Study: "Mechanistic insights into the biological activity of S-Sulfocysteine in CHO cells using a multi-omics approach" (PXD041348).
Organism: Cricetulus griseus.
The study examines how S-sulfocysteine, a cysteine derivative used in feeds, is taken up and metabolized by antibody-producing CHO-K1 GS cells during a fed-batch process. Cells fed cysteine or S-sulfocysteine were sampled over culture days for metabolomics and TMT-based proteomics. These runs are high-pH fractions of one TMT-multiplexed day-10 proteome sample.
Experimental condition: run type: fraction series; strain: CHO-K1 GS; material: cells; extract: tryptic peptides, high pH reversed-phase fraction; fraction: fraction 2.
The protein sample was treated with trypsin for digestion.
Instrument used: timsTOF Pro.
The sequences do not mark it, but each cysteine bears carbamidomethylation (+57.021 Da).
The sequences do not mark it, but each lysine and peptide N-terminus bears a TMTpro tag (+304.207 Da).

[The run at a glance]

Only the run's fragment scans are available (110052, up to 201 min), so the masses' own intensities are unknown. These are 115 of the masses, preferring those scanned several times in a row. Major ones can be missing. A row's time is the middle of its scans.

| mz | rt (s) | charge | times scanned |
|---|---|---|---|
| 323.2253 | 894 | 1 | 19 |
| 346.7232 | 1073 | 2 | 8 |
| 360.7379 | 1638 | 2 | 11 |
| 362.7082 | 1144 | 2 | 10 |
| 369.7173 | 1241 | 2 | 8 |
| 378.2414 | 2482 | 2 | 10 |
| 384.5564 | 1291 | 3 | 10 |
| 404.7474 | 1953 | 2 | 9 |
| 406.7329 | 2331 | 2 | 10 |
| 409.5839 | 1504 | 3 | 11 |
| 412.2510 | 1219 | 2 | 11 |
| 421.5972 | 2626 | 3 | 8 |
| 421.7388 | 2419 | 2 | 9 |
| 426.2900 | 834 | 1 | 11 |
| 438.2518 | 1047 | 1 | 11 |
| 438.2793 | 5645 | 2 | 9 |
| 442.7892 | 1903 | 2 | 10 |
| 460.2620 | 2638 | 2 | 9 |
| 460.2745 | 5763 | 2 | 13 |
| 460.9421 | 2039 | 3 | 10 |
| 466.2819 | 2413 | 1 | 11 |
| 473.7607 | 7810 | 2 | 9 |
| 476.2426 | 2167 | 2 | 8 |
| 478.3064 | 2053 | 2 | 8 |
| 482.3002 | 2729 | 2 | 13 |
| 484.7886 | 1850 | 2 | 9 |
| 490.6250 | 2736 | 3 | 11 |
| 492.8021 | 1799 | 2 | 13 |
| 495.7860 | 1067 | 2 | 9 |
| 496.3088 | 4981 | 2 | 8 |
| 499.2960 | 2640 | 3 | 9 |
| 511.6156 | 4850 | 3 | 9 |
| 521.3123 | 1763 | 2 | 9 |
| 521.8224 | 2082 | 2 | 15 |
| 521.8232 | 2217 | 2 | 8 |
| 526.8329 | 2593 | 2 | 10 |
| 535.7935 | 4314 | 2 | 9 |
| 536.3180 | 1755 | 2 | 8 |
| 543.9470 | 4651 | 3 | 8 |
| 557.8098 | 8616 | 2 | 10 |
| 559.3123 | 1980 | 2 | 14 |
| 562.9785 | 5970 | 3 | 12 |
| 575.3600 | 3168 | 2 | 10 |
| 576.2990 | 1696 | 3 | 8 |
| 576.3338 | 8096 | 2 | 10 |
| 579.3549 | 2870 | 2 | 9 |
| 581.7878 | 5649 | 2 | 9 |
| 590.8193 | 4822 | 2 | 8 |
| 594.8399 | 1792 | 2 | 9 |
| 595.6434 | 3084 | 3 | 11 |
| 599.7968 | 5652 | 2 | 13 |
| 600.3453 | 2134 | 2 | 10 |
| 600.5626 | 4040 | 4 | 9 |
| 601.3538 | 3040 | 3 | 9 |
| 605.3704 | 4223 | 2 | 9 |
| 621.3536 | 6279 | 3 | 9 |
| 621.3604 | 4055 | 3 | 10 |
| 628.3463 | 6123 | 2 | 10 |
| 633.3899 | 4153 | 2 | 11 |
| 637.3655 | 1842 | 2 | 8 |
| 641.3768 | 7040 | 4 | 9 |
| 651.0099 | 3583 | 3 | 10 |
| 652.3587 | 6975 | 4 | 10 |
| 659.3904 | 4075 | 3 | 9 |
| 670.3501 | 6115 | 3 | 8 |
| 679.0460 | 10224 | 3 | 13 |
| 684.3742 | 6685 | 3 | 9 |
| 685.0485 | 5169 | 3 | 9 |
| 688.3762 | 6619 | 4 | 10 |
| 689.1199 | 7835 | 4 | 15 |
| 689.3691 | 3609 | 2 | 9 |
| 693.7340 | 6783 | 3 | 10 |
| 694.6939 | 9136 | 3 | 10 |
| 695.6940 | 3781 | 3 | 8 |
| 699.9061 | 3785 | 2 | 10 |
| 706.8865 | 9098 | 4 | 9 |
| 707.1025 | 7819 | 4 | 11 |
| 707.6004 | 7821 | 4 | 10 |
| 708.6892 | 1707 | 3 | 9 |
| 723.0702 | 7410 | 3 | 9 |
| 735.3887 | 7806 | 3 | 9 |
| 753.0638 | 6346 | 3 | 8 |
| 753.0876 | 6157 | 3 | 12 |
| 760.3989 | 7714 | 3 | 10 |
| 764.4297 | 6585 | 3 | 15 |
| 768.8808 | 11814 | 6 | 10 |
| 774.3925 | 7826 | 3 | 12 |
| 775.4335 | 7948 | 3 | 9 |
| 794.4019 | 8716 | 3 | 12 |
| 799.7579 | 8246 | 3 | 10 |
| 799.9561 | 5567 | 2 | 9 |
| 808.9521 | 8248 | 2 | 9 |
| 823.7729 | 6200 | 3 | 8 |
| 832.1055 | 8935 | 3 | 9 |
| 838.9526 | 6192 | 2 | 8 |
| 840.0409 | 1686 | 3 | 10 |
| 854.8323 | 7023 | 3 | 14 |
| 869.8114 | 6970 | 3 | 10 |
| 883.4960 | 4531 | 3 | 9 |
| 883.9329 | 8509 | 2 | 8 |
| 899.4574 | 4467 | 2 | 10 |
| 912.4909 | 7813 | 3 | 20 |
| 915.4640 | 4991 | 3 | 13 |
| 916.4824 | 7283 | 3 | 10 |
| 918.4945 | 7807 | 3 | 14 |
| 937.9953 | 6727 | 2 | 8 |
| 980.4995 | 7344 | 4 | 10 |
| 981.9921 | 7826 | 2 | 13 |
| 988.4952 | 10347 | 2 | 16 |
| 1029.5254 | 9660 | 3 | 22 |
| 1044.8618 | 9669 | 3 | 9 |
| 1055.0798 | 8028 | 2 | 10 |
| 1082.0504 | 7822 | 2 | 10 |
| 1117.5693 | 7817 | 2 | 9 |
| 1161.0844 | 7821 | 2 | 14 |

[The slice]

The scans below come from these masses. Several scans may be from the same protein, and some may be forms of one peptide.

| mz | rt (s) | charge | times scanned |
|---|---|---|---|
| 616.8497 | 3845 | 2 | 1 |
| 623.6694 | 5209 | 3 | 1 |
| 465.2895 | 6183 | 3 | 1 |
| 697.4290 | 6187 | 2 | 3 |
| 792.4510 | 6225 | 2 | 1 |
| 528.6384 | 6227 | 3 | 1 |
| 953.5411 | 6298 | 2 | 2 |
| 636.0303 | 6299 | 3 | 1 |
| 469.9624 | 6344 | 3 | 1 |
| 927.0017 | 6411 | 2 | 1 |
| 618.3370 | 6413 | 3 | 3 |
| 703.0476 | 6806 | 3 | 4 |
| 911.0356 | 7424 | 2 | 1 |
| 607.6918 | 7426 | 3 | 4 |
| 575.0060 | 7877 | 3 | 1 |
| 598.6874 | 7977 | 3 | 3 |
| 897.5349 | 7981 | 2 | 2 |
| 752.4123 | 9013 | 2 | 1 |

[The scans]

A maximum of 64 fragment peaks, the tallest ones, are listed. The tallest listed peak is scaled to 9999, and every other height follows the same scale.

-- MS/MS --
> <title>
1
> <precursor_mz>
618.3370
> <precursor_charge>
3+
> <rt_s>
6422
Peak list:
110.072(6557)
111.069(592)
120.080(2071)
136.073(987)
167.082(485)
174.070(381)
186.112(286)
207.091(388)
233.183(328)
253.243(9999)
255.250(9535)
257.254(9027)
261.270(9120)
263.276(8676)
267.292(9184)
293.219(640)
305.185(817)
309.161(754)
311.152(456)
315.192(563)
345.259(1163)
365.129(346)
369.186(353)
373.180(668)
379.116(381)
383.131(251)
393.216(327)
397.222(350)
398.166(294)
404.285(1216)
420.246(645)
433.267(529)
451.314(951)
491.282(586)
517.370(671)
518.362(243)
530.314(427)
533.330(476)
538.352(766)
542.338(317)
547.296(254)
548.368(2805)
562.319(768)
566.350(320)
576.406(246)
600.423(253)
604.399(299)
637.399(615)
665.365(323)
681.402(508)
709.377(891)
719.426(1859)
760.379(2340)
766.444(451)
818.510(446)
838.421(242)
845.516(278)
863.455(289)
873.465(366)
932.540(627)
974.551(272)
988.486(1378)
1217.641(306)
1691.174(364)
Match: GEGPDLDVSMPK [90%]
Explained peaks: 548.368 is y2, 760.379 is b5, 988.486 is b7, 451.314 is y1, 491.282 is b2, 433.267 is y5^2+, 766.444 is y4, 873.465 is b6

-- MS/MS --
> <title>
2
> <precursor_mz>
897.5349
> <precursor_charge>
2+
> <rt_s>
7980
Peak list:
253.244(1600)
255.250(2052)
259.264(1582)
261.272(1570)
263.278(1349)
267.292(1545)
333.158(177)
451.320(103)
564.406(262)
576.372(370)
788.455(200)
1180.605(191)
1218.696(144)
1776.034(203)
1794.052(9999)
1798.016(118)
Match: ASLPDVDLDLK [90%]
Explained peaks: 1794.052 is precursor, 576.372 is b3, 564.406 is y2, 788.455 is b5, 1218.696 is y8, 451.320 is y1

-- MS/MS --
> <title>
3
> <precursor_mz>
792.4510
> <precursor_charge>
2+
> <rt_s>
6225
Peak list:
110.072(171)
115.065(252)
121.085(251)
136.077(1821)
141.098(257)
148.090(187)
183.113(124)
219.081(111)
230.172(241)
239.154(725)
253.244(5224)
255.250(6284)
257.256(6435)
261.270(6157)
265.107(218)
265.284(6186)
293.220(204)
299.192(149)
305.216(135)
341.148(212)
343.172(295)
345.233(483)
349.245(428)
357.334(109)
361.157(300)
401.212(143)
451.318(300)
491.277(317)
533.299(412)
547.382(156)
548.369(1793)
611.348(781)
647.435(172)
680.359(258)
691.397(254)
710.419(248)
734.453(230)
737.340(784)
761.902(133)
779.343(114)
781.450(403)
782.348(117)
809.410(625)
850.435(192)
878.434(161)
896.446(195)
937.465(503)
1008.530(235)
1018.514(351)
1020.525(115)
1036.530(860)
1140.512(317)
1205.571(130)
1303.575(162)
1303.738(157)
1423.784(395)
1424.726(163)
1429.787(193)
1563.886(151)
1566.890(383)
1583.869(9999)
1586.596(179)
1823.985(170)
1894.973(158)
Match: ADMDISVPK [90%]
Explained peaks: 548.369 is y2, 1036.530 is b7, 737.340 is b4, 937.465 is b6, 1018.514 is b7-18, 491.277 is b2, 451.318 is y1, 1008.530 is a7, 850.435 is b5, 647.435 is y3, 305.216 is whole tag
Probable co-eluting peptide: NNFESEDYCMAVCK/3 at m/z 792.37, with 533.299 is b2, 611.348 is y2, 710.419 is y3, 781.450 is y4, 809.410 is b4, 896.446 is b5, 1140.512 is b7, 1303.575 is b8

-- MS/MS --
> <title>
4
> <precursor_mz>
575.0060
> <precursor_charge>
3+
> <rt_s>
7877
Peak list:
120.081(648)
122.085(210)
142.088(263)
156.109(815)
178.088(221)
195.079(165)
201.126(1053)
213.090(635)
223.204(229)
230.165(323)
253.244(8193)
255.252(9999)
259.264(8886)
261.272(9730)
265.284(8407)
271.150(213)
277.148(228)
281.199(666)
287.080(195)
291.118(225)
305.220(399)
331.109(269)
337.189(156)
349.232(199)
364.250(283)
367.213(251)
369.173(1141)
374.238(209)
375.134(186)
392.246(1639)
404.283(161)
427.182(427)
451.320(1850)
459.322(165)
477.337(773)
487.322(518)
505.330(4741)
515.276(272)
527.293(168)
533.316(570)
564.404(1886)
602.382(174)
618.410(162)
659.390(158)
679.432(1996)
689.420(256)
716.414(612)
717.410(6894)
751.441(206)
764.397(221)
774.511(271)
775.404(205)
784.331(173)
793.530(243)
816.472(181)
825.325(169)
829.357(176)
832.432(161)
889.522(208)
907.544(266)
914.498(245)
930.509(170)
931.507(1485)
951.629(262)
Against scan 2, the neutral mass is about 71.06 Da lighter. The peaks in common include scan 2's y1 and y2. Moved by the same mass: scan 2's b5 to 717.410 (b4 here).
Match: SLPDVDLDLK [99%]
Explained peaks: 717.410 is b4, 505.330 is b2, 679.432 is y3, 564.404 is y2, 451.320 is y1, 392.246 is b1, 931.507 is b6, 477.337 is a2, 487.322 is b2-18, 427.182 is int PDVD, 364.250 is a1, 774.511 is y4-18, 907.544 is y5, 689.420 is a4, 816.472 is b5, 602.382 is b3

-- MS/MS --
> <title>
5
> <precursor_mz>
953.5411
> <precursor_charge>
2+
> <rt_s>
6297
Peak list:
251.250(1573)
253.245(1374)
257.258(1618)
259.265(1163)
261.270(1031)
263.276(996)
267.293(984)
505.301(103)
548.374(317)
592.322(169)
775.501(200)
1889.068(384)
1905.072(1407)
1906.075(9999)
Match: AESPEVDVNLPK [90%]
Explained peaks: 1906.075 is precursor, 548.374 is y2, 775.501 is y4, 592.322 is b3, 505.301 is b2

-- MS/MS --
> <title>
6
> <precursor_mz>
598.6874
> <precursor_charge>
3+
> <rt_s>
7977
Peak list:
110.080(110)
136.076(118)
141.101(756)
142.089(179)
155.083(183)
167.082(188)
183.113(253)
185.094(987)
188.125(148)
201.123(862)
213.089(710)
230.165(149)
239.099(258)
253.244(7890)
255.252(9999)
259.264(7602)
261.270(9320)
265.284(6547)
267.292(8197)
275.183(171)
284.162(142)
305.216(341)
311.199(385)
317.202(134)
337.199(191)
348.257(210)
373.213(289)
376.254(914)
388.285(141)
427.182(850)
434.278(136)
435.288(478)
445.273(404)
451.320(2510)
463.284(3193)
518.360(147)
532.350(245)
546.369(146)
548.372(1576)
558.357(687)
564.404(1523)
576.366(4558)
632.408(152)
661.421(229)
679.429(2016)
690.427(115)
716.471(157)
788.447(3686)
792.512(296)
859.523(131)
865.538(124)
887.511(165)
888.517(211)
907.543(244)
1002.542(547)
The same neutral mass as scan 2, at another charge and at about the same time. Recurring here: scan 2's b3, b5, y1 and y2.
Match: ASLPDVDLDLK [99%]
Explained peaks: 576.366 is b3, 788.447 is b5, 463.284 is b2, 451.320 is y1, 679.429 is y3, 548.372 is a3, 564.404 is y2, 376.254 is b1, 427.182 is int PDVD, 558.357 is b3-18, 1002.542 is b7, 435.288 is a2, 445.273 is b2-18, 305.216 is whole tag, 792.512 is y4, 907.543 is y5, 661.421 is y3-18, 348.257 is a1, 887.511 is b6, 859.523 is a6

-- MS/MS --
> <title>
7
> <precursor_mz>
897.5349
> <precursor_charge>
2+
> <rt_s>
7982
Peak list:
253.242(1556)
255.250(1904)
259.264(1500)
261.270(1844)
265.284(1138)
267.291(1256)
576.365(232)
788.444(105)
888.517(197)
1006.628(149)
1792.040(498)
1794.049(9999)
Match: ASLPDVDLDLK [60%]
Explained peaks: 1794.049 is precursor, 576.365 is b3, 888.517 is precursor-18^2+, 1006.628 is y6, 788.444 is b5

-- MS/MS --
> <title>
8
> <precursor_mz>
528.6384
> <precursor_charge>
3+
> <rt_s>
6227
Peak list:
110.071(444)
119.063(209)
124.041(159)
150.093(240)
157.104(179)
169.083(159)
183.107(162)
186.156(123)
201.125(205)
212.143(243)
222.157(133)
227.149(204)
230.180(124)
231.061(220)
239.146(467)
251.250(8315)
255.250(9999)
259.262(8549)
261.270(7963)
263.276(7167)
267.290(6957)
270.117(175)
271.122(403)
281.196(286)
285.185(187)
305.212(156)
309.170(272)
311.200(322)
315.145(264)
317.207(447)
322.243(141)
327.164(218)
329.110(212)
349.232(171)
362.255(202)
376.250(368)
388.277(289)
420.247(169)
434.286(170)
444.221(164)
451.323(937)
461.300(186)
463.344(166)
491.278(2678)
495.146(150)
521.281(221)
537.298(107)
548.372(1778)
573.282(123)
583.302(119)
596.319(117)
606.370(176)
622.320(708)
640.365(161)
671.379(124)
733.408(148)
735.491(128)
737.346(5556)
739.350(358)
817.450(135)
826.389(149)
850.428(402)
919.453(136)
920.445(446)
Same neutral mass as scan 3, in a different charge state and at about the same time. The peaks in common include that scan's b2, b4, b5, y1 and y2.
Match: ADMDISVPK [99%]
Explained peaks: 737.346 is b4, 491.278 is b2, 548.372 is y2, 451.323 is y1, 622.320 is b3, 850.428 is b5, 376.250 is b1, 305.212 is whole tag, 919.453 is b6-18, 596.319 is y8-17^2+

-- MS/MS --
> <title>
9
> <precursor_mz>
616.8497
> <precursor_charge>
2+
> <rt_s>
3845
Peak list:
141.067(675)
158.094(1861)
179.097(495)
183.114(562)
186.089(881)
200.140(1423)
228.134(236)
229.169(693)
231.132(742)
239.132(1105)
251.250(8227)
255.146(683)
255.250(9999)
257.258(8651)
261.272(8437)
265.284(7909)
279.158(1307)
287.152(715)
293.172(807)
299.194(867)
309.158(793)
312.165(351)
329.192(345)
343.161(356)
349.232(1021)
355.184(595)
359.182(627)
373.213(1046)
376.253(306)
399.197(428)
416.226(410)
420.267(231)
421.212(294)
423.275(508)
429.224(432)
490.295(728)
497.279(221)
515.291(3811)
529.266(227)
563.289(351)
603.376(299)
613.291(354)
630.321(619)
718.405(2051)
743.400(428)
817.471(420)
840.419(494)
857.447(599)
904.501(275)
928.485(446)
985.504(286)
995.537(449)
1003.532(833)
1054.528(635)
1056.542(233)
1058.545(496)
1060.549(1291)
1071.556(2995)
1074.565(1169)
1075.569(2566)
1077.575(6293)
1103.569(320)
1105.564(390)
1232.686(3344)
Match: ANIDVSGPR [99%]
Explained peaks: 515.291 is y5, 1232.686 is precursor, 718.405 is b4, 158.094 is y1-17, 490.295 is b2, 255.146 is y2-17, 630.321 is y6, 857.447 is y8, 840.419 is y8-17, 429.224 is y8^2+, 399.197 is y4-17, 743.400 is y7, 817.471 is b5, 416.226 is y4, 613.291 is y6-17, 312.165 is y3-17, 329.192 is y3, 376.253 is b1, 603.376 is b3, 904.501 is b6, 497.279 is y5-18

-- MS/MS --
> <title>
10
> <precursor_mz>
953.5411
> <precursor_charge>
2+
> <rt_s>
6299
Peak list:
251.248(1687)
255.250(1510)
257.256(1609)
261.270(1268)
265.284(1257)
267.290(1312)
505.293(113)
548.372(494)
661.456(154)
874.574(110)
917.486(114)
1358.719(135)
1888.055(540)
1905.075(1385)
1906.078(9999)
Match: AESPEVDVNLPK [90%]
Explained peaks: 1906.078 is precursor, 548.372 is y2, 661.456 is y3, 1358.719 is b10, 917.486 is b6, 505.293 is b2, 874.574 is y5

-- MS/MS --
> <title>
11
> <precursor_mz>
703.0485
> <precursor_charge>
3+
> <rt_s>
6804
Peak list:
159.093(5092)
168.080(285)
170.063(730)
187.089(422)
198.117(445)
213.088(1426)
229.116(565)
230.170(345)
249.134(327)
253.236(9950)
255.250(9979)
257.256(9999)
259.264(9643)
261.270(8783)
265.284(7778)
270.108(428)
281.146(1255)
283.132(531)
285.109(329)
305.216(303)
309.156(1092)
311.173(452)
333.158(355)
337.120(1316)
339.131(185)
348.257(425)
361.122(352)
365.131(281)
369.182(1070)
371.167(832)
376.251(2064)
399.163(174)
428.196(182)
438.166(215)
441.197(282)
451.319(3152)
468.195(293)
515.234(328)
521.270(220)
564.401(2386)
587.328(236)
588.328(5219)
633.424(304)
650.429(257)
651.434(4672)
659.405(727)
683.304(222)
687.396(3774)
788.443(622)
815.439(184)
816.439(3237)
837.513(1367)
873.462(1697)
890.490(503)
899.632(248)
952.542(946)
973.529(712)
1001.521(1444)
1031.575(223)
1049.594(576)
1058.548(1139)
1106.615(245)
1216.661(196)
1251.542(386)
Match: APDVEGQGPDWSLK [99%]
Explained peaks: 588.328 is b3, 159.093 is Imm-W, 651.434 is y3, 687.396 is b4, 816.439 is b5, 451.319 is y1, 564.401 is y2, 376.251 is b1, 873.462 is b6, 1001.521 is b7, 837.513 is y4, 1058.548 is b8, 952.542 is y5, 659.405 is a4, 973.529 is a7, 788.443 is a5, 1049.594 is y6, 270.108 is int GPD, 348.257 is a1, 633.424 is y3-18, 305.216 is whole tag, 441.197 is int PDVE, 1106.615 is y7, 1031.575 is y6-18, 1216.661 is y8-18, 399.163 is int PDW

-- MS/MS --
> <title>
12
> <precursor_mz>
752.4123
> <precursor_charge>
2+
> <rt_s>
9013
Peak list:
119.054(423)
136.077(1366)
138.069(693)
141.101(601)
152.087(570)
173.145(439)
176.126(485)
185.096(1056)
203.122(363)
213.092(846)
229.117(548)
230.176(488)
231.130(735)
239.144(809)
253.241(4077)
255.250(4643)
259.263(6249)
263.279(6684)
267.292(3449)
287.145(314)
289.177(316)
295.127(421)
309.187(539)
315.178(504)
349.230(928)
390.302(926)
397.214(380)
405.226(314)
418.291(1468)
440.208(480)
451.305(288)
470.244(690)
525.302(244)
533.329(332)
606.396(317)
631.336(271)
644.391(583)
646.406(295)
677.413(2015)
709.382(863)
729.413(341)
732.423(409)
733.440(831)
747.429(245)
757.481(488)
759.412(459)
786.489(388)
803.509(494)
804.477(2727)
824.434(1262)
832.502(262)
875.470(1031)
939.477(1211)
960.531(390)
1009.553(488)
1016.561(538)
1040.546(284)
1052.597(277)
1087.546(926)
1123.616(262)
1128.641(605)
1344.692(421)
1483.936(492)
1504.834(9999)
Match: LDISAPDLNLE [45%]
Explained peaks: 804.477 is b5, 418.291 is b1, 390.302 is a1, 733.440 is b4, 1016.561 is b7, 533.329 is b2, 646.406 is b3

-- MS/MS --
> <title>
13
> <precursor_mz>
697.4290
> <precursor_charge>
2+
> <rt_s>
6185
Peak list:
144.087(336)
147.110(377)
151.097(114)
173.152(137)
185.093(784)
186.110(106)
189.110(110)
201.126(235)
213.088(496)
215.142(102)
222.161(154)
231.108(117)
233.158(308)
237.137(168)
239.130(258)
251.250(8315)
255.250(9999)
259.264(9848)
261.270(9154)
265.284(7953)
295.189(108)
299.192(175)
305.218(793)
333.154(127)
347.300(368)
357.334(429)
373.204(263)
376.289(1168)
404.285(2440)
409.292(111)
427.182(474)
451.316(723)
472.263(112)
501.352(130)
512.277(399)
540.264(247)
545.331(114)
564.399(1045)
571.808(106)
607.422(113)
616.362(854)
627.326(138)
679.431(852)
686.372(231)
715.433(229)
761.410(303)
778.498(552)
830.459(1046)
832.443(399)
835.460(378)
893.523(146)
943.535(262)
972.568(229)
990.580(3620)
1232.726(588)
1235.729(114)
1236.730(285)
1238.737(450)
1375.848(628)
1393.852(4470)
Match: VPDVDIK [99%]
Explained peaks: 1393.852 is precursor, 990.580 is y6, 404.285 is b1, 376.289 is a1, 830.459 is b5, 564.399 is y2, 616.362 is b3, 679.431 is y3, 451.316 is y1, 778.498 is y4, 943.535 is b6, 715.433 is b4, 972.568 is y6-18, 893.523 is y5

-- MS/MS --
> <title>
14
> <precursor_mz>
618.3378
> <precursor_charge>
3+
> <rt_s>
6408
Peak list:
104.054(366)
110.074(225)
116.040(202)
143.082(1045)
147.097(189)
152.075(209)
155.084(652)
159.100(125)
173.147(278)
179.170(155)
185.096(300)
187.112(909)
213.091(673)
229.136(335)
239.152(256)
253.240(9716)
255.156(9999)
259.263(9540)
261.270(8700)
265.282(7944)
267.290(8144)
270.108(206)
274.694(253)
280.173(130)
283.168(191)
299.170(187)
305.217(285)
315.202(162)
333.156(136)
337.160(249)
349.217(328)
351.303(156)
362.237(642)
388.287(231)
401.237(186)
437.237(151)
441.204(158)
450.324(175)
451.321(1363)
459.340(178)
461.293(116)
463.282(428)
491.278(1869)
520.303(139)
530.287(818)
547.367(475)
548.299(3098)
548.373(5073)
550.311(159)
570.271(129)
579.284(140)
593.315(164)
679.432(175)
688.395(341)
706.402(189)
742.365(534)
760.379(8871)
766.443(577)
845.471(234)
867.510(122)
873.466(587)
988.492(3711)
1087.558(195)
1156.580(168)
Same precursor as scan 1 and at about the same time. Recurring here: scan 1's b2, b5, b6, b7, y1, y2 and y4.
Match: GEGPDLDVSMPK [99%]
Explained peaks: 760.379 is b5, 548.373 is y2, 988.492 is b7, 548.299 is b3, 491.278 is b2, 451.321 is y1, 530.287 is b3-18, 362.237 is b1, 873.466 is b6, 766.443 is y4, 742.365 is b5-18, 463.282 is a2, 104.054 is Imm-M, 305.217 is whole tag, 274.694 is y2^2+, 845.471 is a6, 270.108 is int GPD, 1087.558 is b8, 1156.580 is b9-18, 520.303 is a3

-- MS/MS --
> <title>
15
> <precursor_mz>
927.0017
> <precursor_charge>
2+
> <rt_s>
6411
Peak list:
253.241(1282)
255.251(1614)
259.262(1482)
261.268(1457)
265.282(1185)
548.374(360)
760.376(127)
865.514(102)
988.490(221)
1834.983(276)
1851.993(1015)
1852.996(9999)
Same neutral mass as scan 1, at another charge and at about the same time. The peaks in common include scan 1's b5, b7 and y2.
Match: GEGPDLDVSMPK [90%]
Explained peaks: 1852.996 is precursor, 548.374 is y2, 988.490 is b7, 760.376 is b5, 865.514 is y5

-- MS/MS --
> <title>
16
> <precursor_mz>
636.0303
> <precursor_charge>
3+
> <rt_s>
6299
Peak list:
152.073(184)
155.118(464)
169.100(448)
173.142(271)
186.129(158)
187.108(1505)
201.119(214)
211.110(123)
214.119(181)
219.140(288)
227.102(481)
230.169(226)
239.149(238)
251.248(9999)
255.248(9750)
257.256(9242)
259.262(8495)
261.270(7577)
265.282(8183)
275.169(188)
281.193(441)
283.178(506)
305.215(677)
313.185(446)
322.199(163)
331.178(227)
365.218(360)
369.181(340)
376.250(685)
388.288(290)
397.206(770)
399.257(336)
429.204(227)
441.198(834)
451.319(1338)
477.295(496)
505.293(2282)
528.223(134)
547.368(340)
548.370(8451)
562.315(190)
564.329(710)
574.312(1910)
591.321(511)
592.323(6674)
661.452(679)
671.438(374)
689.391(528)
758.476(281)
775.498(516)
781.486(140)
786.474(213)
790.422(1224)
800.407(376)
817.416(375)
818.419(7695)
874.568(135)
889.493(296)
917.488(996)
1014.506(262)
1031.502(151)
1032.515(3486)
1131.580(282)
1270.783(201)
Same neutral mass as scan 5, in a different charge state and at about the same time. Recurring here: that scan's b2, b3, y2 and y4.
Match: AESPEVDVNLPK [99%]
Explained peaks: 548.370 is y2, 818.419 is b5, 592.323 is b3, 1032.515 is b7, 505.293 is b2, 574.312 is b3-18, 451.319 is y1, 790.422 is a5, 917.488 is b6, 441.198 is int PEVD, 564.329 is a3, 376.250 is b1, 661.452 is y3, 305.215 is whole tag, 775.498 is y4, 477.295 is a2, 800.407 is b5-18, 889.493 is a6, 1131.580 is b8, 758.476 is y4-17, 1014.506 is b7-18, 874.568 is y5

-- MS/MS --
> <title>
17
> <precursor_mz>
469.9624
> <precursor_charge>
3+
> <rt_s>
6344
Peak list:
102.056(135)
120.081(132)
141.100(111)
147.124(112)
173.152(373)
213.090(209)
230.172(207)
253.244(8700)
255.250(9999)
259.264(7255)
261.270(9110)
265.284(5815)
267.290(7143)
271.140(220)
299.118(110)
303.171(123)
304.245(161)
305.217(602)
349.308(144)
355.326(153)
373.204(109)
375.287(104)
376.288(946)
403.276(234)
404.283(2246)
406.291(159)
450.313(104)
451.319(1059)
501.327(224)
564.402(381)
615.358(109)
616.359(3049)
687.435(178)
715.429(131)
Match: VPDVELK [90%]
Explained peaks: 616.359 is b3, 404.283 is b1, 451.319 is y1, 376.288 is a1, 564.402 is y2, 687.435 is a4, 102.056 is Imm-E, 715.429 is b4

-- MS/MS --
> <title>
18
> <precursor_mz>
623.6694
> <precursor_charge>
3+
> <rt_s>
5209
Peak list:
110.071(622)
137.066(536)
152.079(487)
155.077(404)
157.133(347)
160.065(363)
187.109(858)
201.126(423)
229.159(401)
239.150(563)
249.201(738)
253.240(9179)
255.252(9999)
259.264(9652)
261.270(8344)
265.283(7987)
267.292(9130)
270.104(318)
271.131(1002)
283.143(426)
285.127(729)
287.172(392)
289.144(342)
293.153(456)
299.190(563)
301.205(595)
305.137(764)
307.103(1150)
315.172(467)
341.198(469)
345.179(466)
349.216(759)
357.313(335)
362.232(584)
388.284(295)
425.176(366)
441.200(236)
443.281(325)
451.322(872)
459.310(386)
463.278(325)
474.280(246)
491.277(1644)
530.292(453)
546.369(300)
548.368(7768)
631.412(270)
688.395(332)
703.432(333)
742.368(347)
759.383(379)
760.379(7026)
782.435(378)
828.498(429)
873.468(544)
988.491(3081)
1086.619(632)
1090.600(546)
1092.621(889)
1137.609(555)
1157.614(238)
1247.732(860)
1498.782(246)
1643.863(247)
Against scan 14, this peptide measures about 15.99 Da heavier. Shared peaks include scan 14's b1, b2, b5, b6, b7, y1 and y2. Shifted by that mass: scan 14's y4 to 782.435.
Match: GEGPDLDVSM[Oxidation]PK [99%]
Explained peaks: 548.368 is y2, 760.379 is b5, 988.491 is b7, 491.277 is b2, 451.322 is y1, 362.232 is b1, 873.468 is b6, 530.292 is b3-18, 782.435 is y4, 742.368 is b5-18, 463.278 is a2, 631.412 is y3-64, 441.200 is int PDLD

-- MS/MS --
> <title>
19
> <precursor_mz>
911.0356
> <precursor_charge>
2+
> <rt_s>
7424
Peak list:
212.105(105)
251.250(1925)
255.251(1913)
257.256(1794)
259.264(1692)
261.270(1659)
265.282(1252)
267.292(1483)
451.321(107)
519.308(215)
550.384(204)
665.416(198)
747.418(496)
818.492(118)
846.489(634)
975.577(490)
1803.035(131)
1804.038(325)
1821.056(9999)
Match: VDIDVPNVDVK [90%]
Explained peaks: 1821.056 is precursor, 846.489 is b5, 747.418 is b4, 975.577 is y6, 519.308 is b2, 550.384 is y2, 665.416 is y3, 818.492 is a5, 451.321 is y1

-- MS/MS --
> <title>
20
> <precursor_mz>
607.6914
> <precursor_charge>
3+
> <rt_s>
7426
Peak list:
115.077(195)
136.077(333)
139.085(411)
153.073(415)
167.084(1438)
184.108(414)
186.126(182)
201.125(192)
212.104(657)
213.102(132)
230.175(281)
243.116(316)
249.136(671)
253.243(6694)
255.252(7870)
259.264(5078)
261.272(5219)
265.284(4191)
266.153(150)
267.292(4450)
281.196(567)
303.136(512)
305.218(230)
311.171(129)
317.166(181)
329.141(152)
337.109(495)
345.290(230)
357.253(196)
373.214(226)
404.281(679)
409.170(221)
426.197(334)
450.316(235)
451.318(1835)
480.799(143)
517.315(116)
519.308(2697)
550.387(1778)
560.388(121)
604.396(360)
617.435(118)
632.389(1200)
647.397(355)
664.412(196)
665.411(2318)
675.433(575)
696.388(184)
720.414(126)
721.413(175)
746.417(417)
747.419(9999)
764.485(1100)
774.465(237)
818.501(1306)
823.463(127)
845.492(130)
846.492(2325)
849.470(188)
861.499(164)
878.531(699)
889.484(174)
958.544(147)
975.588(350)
Same neutral mass as scan 19, in a different charge state and at about the same time. Recurring here: scan 19's b2, b4, b5, y1, y2, y3 and y6.
Match: VDIDVPNVDVK [99%]
Explained peaks: 747.419 is b4, 519.308 is b2, 846.492 is b5, 665.411 is y3, 451.318 is y1, 550.387 is y2, 632.389 is b3, 764.485 is y4, 878.531 is y5, 404.281 is b1, 604.396 is a3, 647.397 is y3-18, 975.588 is y6, 426.197 is int DVPN, 861.499 is y5-17, 958.544 is y6-17, 311.171 is int VPN

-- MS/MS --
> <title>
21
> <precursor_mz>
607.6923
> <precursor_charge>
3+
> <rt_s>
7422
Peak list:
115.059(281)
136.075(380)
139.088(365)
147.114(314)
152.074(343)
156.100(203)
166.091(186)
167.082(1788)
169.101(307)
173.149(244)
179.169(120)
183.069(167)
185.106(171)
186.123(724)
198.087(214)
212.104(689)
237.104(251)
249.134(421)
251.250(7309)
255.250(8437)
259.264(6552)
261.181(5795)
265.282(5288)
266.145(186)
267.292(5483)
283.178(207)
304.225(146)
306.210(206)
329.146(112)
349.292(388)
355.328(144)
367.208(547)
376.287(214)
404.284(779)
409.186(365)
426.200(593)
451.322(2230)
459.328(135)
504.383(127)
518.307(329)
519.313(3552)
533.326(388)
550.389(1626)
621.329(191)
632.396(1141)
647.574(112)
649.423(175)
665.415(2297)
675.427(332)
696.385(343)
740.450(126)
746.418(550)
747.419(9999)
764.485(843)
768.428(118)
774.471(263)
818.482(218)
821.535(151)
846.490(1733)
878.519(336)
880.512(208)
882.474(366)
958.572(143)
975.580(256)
The same neutral mass as scan 19, in a different charge state and at about the same time. Shared peaks include that scan's b2, b4, b5, y1, y2, y3 and y6.
Match: VDIDVPNVDVK [99%]
Explained peaks: 747.419 is b4, 519.313 is b2, 665.415 is y3, 451.322 is y1, 846.490 is b5, 550.389 is y2, 632.396 is b3, 764.485 is y4, 404.284 is b1, 426.200 is int DVPN, 878.519 is y5, 975.580 is y6, 376.287 is a1, 329.146 is int NVD

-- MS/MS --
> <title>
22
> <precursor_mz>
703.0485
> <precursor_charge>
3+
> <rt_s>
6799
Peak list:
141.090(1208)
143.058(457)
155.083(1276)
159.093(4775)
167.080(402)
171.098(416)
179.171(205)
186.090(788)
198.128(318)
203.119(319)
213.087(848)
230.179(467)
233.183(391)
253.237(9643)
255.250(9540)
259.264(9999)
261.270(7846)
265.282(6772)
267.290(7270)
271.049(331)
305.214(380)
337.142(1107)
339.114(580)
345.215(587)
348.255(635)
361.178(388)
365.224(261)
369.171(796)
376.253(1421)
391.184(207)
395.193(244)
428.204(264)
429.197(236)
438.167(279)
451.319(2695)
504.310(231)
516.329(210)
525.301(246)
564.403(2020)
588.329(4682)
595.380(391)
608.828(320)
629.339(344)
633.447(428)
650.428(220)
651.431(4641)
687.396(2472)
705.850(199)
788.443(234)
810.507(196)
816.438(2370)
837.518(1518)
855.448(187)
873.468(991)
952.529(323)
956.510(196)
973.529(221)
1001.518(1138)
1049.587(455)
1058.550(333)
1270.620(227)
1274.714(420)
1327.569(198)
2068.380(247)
The same precursor as scan 11 and at about the same time. The peaks in common include scan 11's b7, b8, y1, y2, y3, y4, y5 and y6.
Match: APDVEGQGPDWSLK [99%]
Explained peaks: 159.093 is Imm-W, 588.329 is b3, 651.431 is y3, 451.319 is y1, 687.396 is b4, 816.438 is b5, 564.403 is y2, 837.518 is y4, 376.253 is b1, 1001.518 is b7, 873.468 is b6, 348.255 is a1, 1049.587 is y6, 305.214 is whole tag, 1058.550 is b8, 952.529 is y5, 608.828 is y8-18^2+, 525.301 is y6^2+, 788.443 is a5, 1270.620 is b10, 973.529 is a7, 855.448 is b6-18

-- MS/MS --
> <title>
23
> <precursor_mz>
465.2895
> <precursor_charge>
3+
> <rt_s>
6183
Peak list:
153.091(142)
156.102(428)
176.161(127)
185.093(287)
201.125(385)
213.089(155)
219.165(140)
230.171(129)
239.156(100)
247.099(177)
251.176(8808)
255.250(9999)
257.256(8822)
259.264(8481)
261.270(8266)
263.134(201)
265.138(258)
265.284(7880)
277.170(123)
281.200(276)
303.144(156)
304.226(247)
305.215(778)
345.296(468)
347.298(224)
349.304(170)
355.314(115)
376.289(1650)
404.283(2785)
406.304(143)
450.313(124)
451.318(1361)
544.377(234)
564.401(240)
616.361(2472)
The same neutral mass as scan 13, at another charge and at about the same time. The peaks in common include scan 13's b1, b3, y1 and y2.
Match: VPDVDIK [90%]
Explained peaks: 404.283 is b1, 616.361 is b3, 376.289 is a1, 451.318 is y1, 305.215 is whole tag, 564.401 is y2

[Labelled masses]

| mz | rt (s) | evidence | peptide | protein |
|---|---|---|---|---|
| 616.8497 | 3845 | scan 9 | ANIDVSGPR | Ahnak |
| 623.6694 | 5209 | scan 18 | GEGPDLDVSM[Oxidation]PK | Ahnak |
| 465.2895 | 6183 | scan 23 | VPDVDIK | Ahnak |
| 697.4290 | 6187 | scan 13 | VPDVDIK | Ahnak |
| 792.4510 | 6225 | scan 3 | ADMDISVPK | Ahnak |
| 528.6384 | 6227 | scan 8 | ADMDISVPK | Ahnak |
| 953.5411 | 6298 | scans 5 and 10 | AESPEVDVNLPK | Ahnak |
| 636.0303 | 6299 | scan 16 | AESPEVDVNLPK | Ahnak |
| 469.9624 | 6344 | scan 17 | VPDVELK | Ahnak |
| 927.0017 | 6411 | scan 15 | GEGPDLDVSMPK | Ahnak |
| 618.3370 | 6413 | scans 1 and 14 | GEGPDLDVSMPK | Ahnak |
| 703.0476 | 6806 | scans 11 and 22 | APDVEGQGPDWSLK | Ahnak |
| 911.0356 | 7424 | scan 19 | VDIDVPNVDVK | Ahnak |
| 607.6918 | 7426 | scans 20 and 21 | VDIDVPNVDVK | Ahnak |
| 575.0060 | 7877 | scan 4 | SLPDVDLDLK | Ahnak |
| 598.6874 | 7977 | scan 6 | ASLPDVDLDLK | Ahnak |
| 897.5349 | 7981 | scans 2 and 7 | ASLPDVDLDLK | Ahnak |
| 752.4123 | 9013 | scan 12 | LDISAPDLNLE (only a guess) | Ahnak, if the peptide is right |

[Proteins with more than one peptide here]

- Scans 1, 2, 3, 4, 5, 6, 8, 9, 10, 11, 13, 14, 15, 16, 17, 18, 19, 20, 21, 22 and 23: 10 peptides of Neuroblast differentiation-associated protein AHNAK isoform X20 (Ahnak, A0A9J7GVT0). These scans cover residues 849-855, 859-869, 892-912, 1013-1033, 1067-1077, 1098-1104 and 1112-1125 of its 5551 residues. Scans 7 and 12 may belong here too.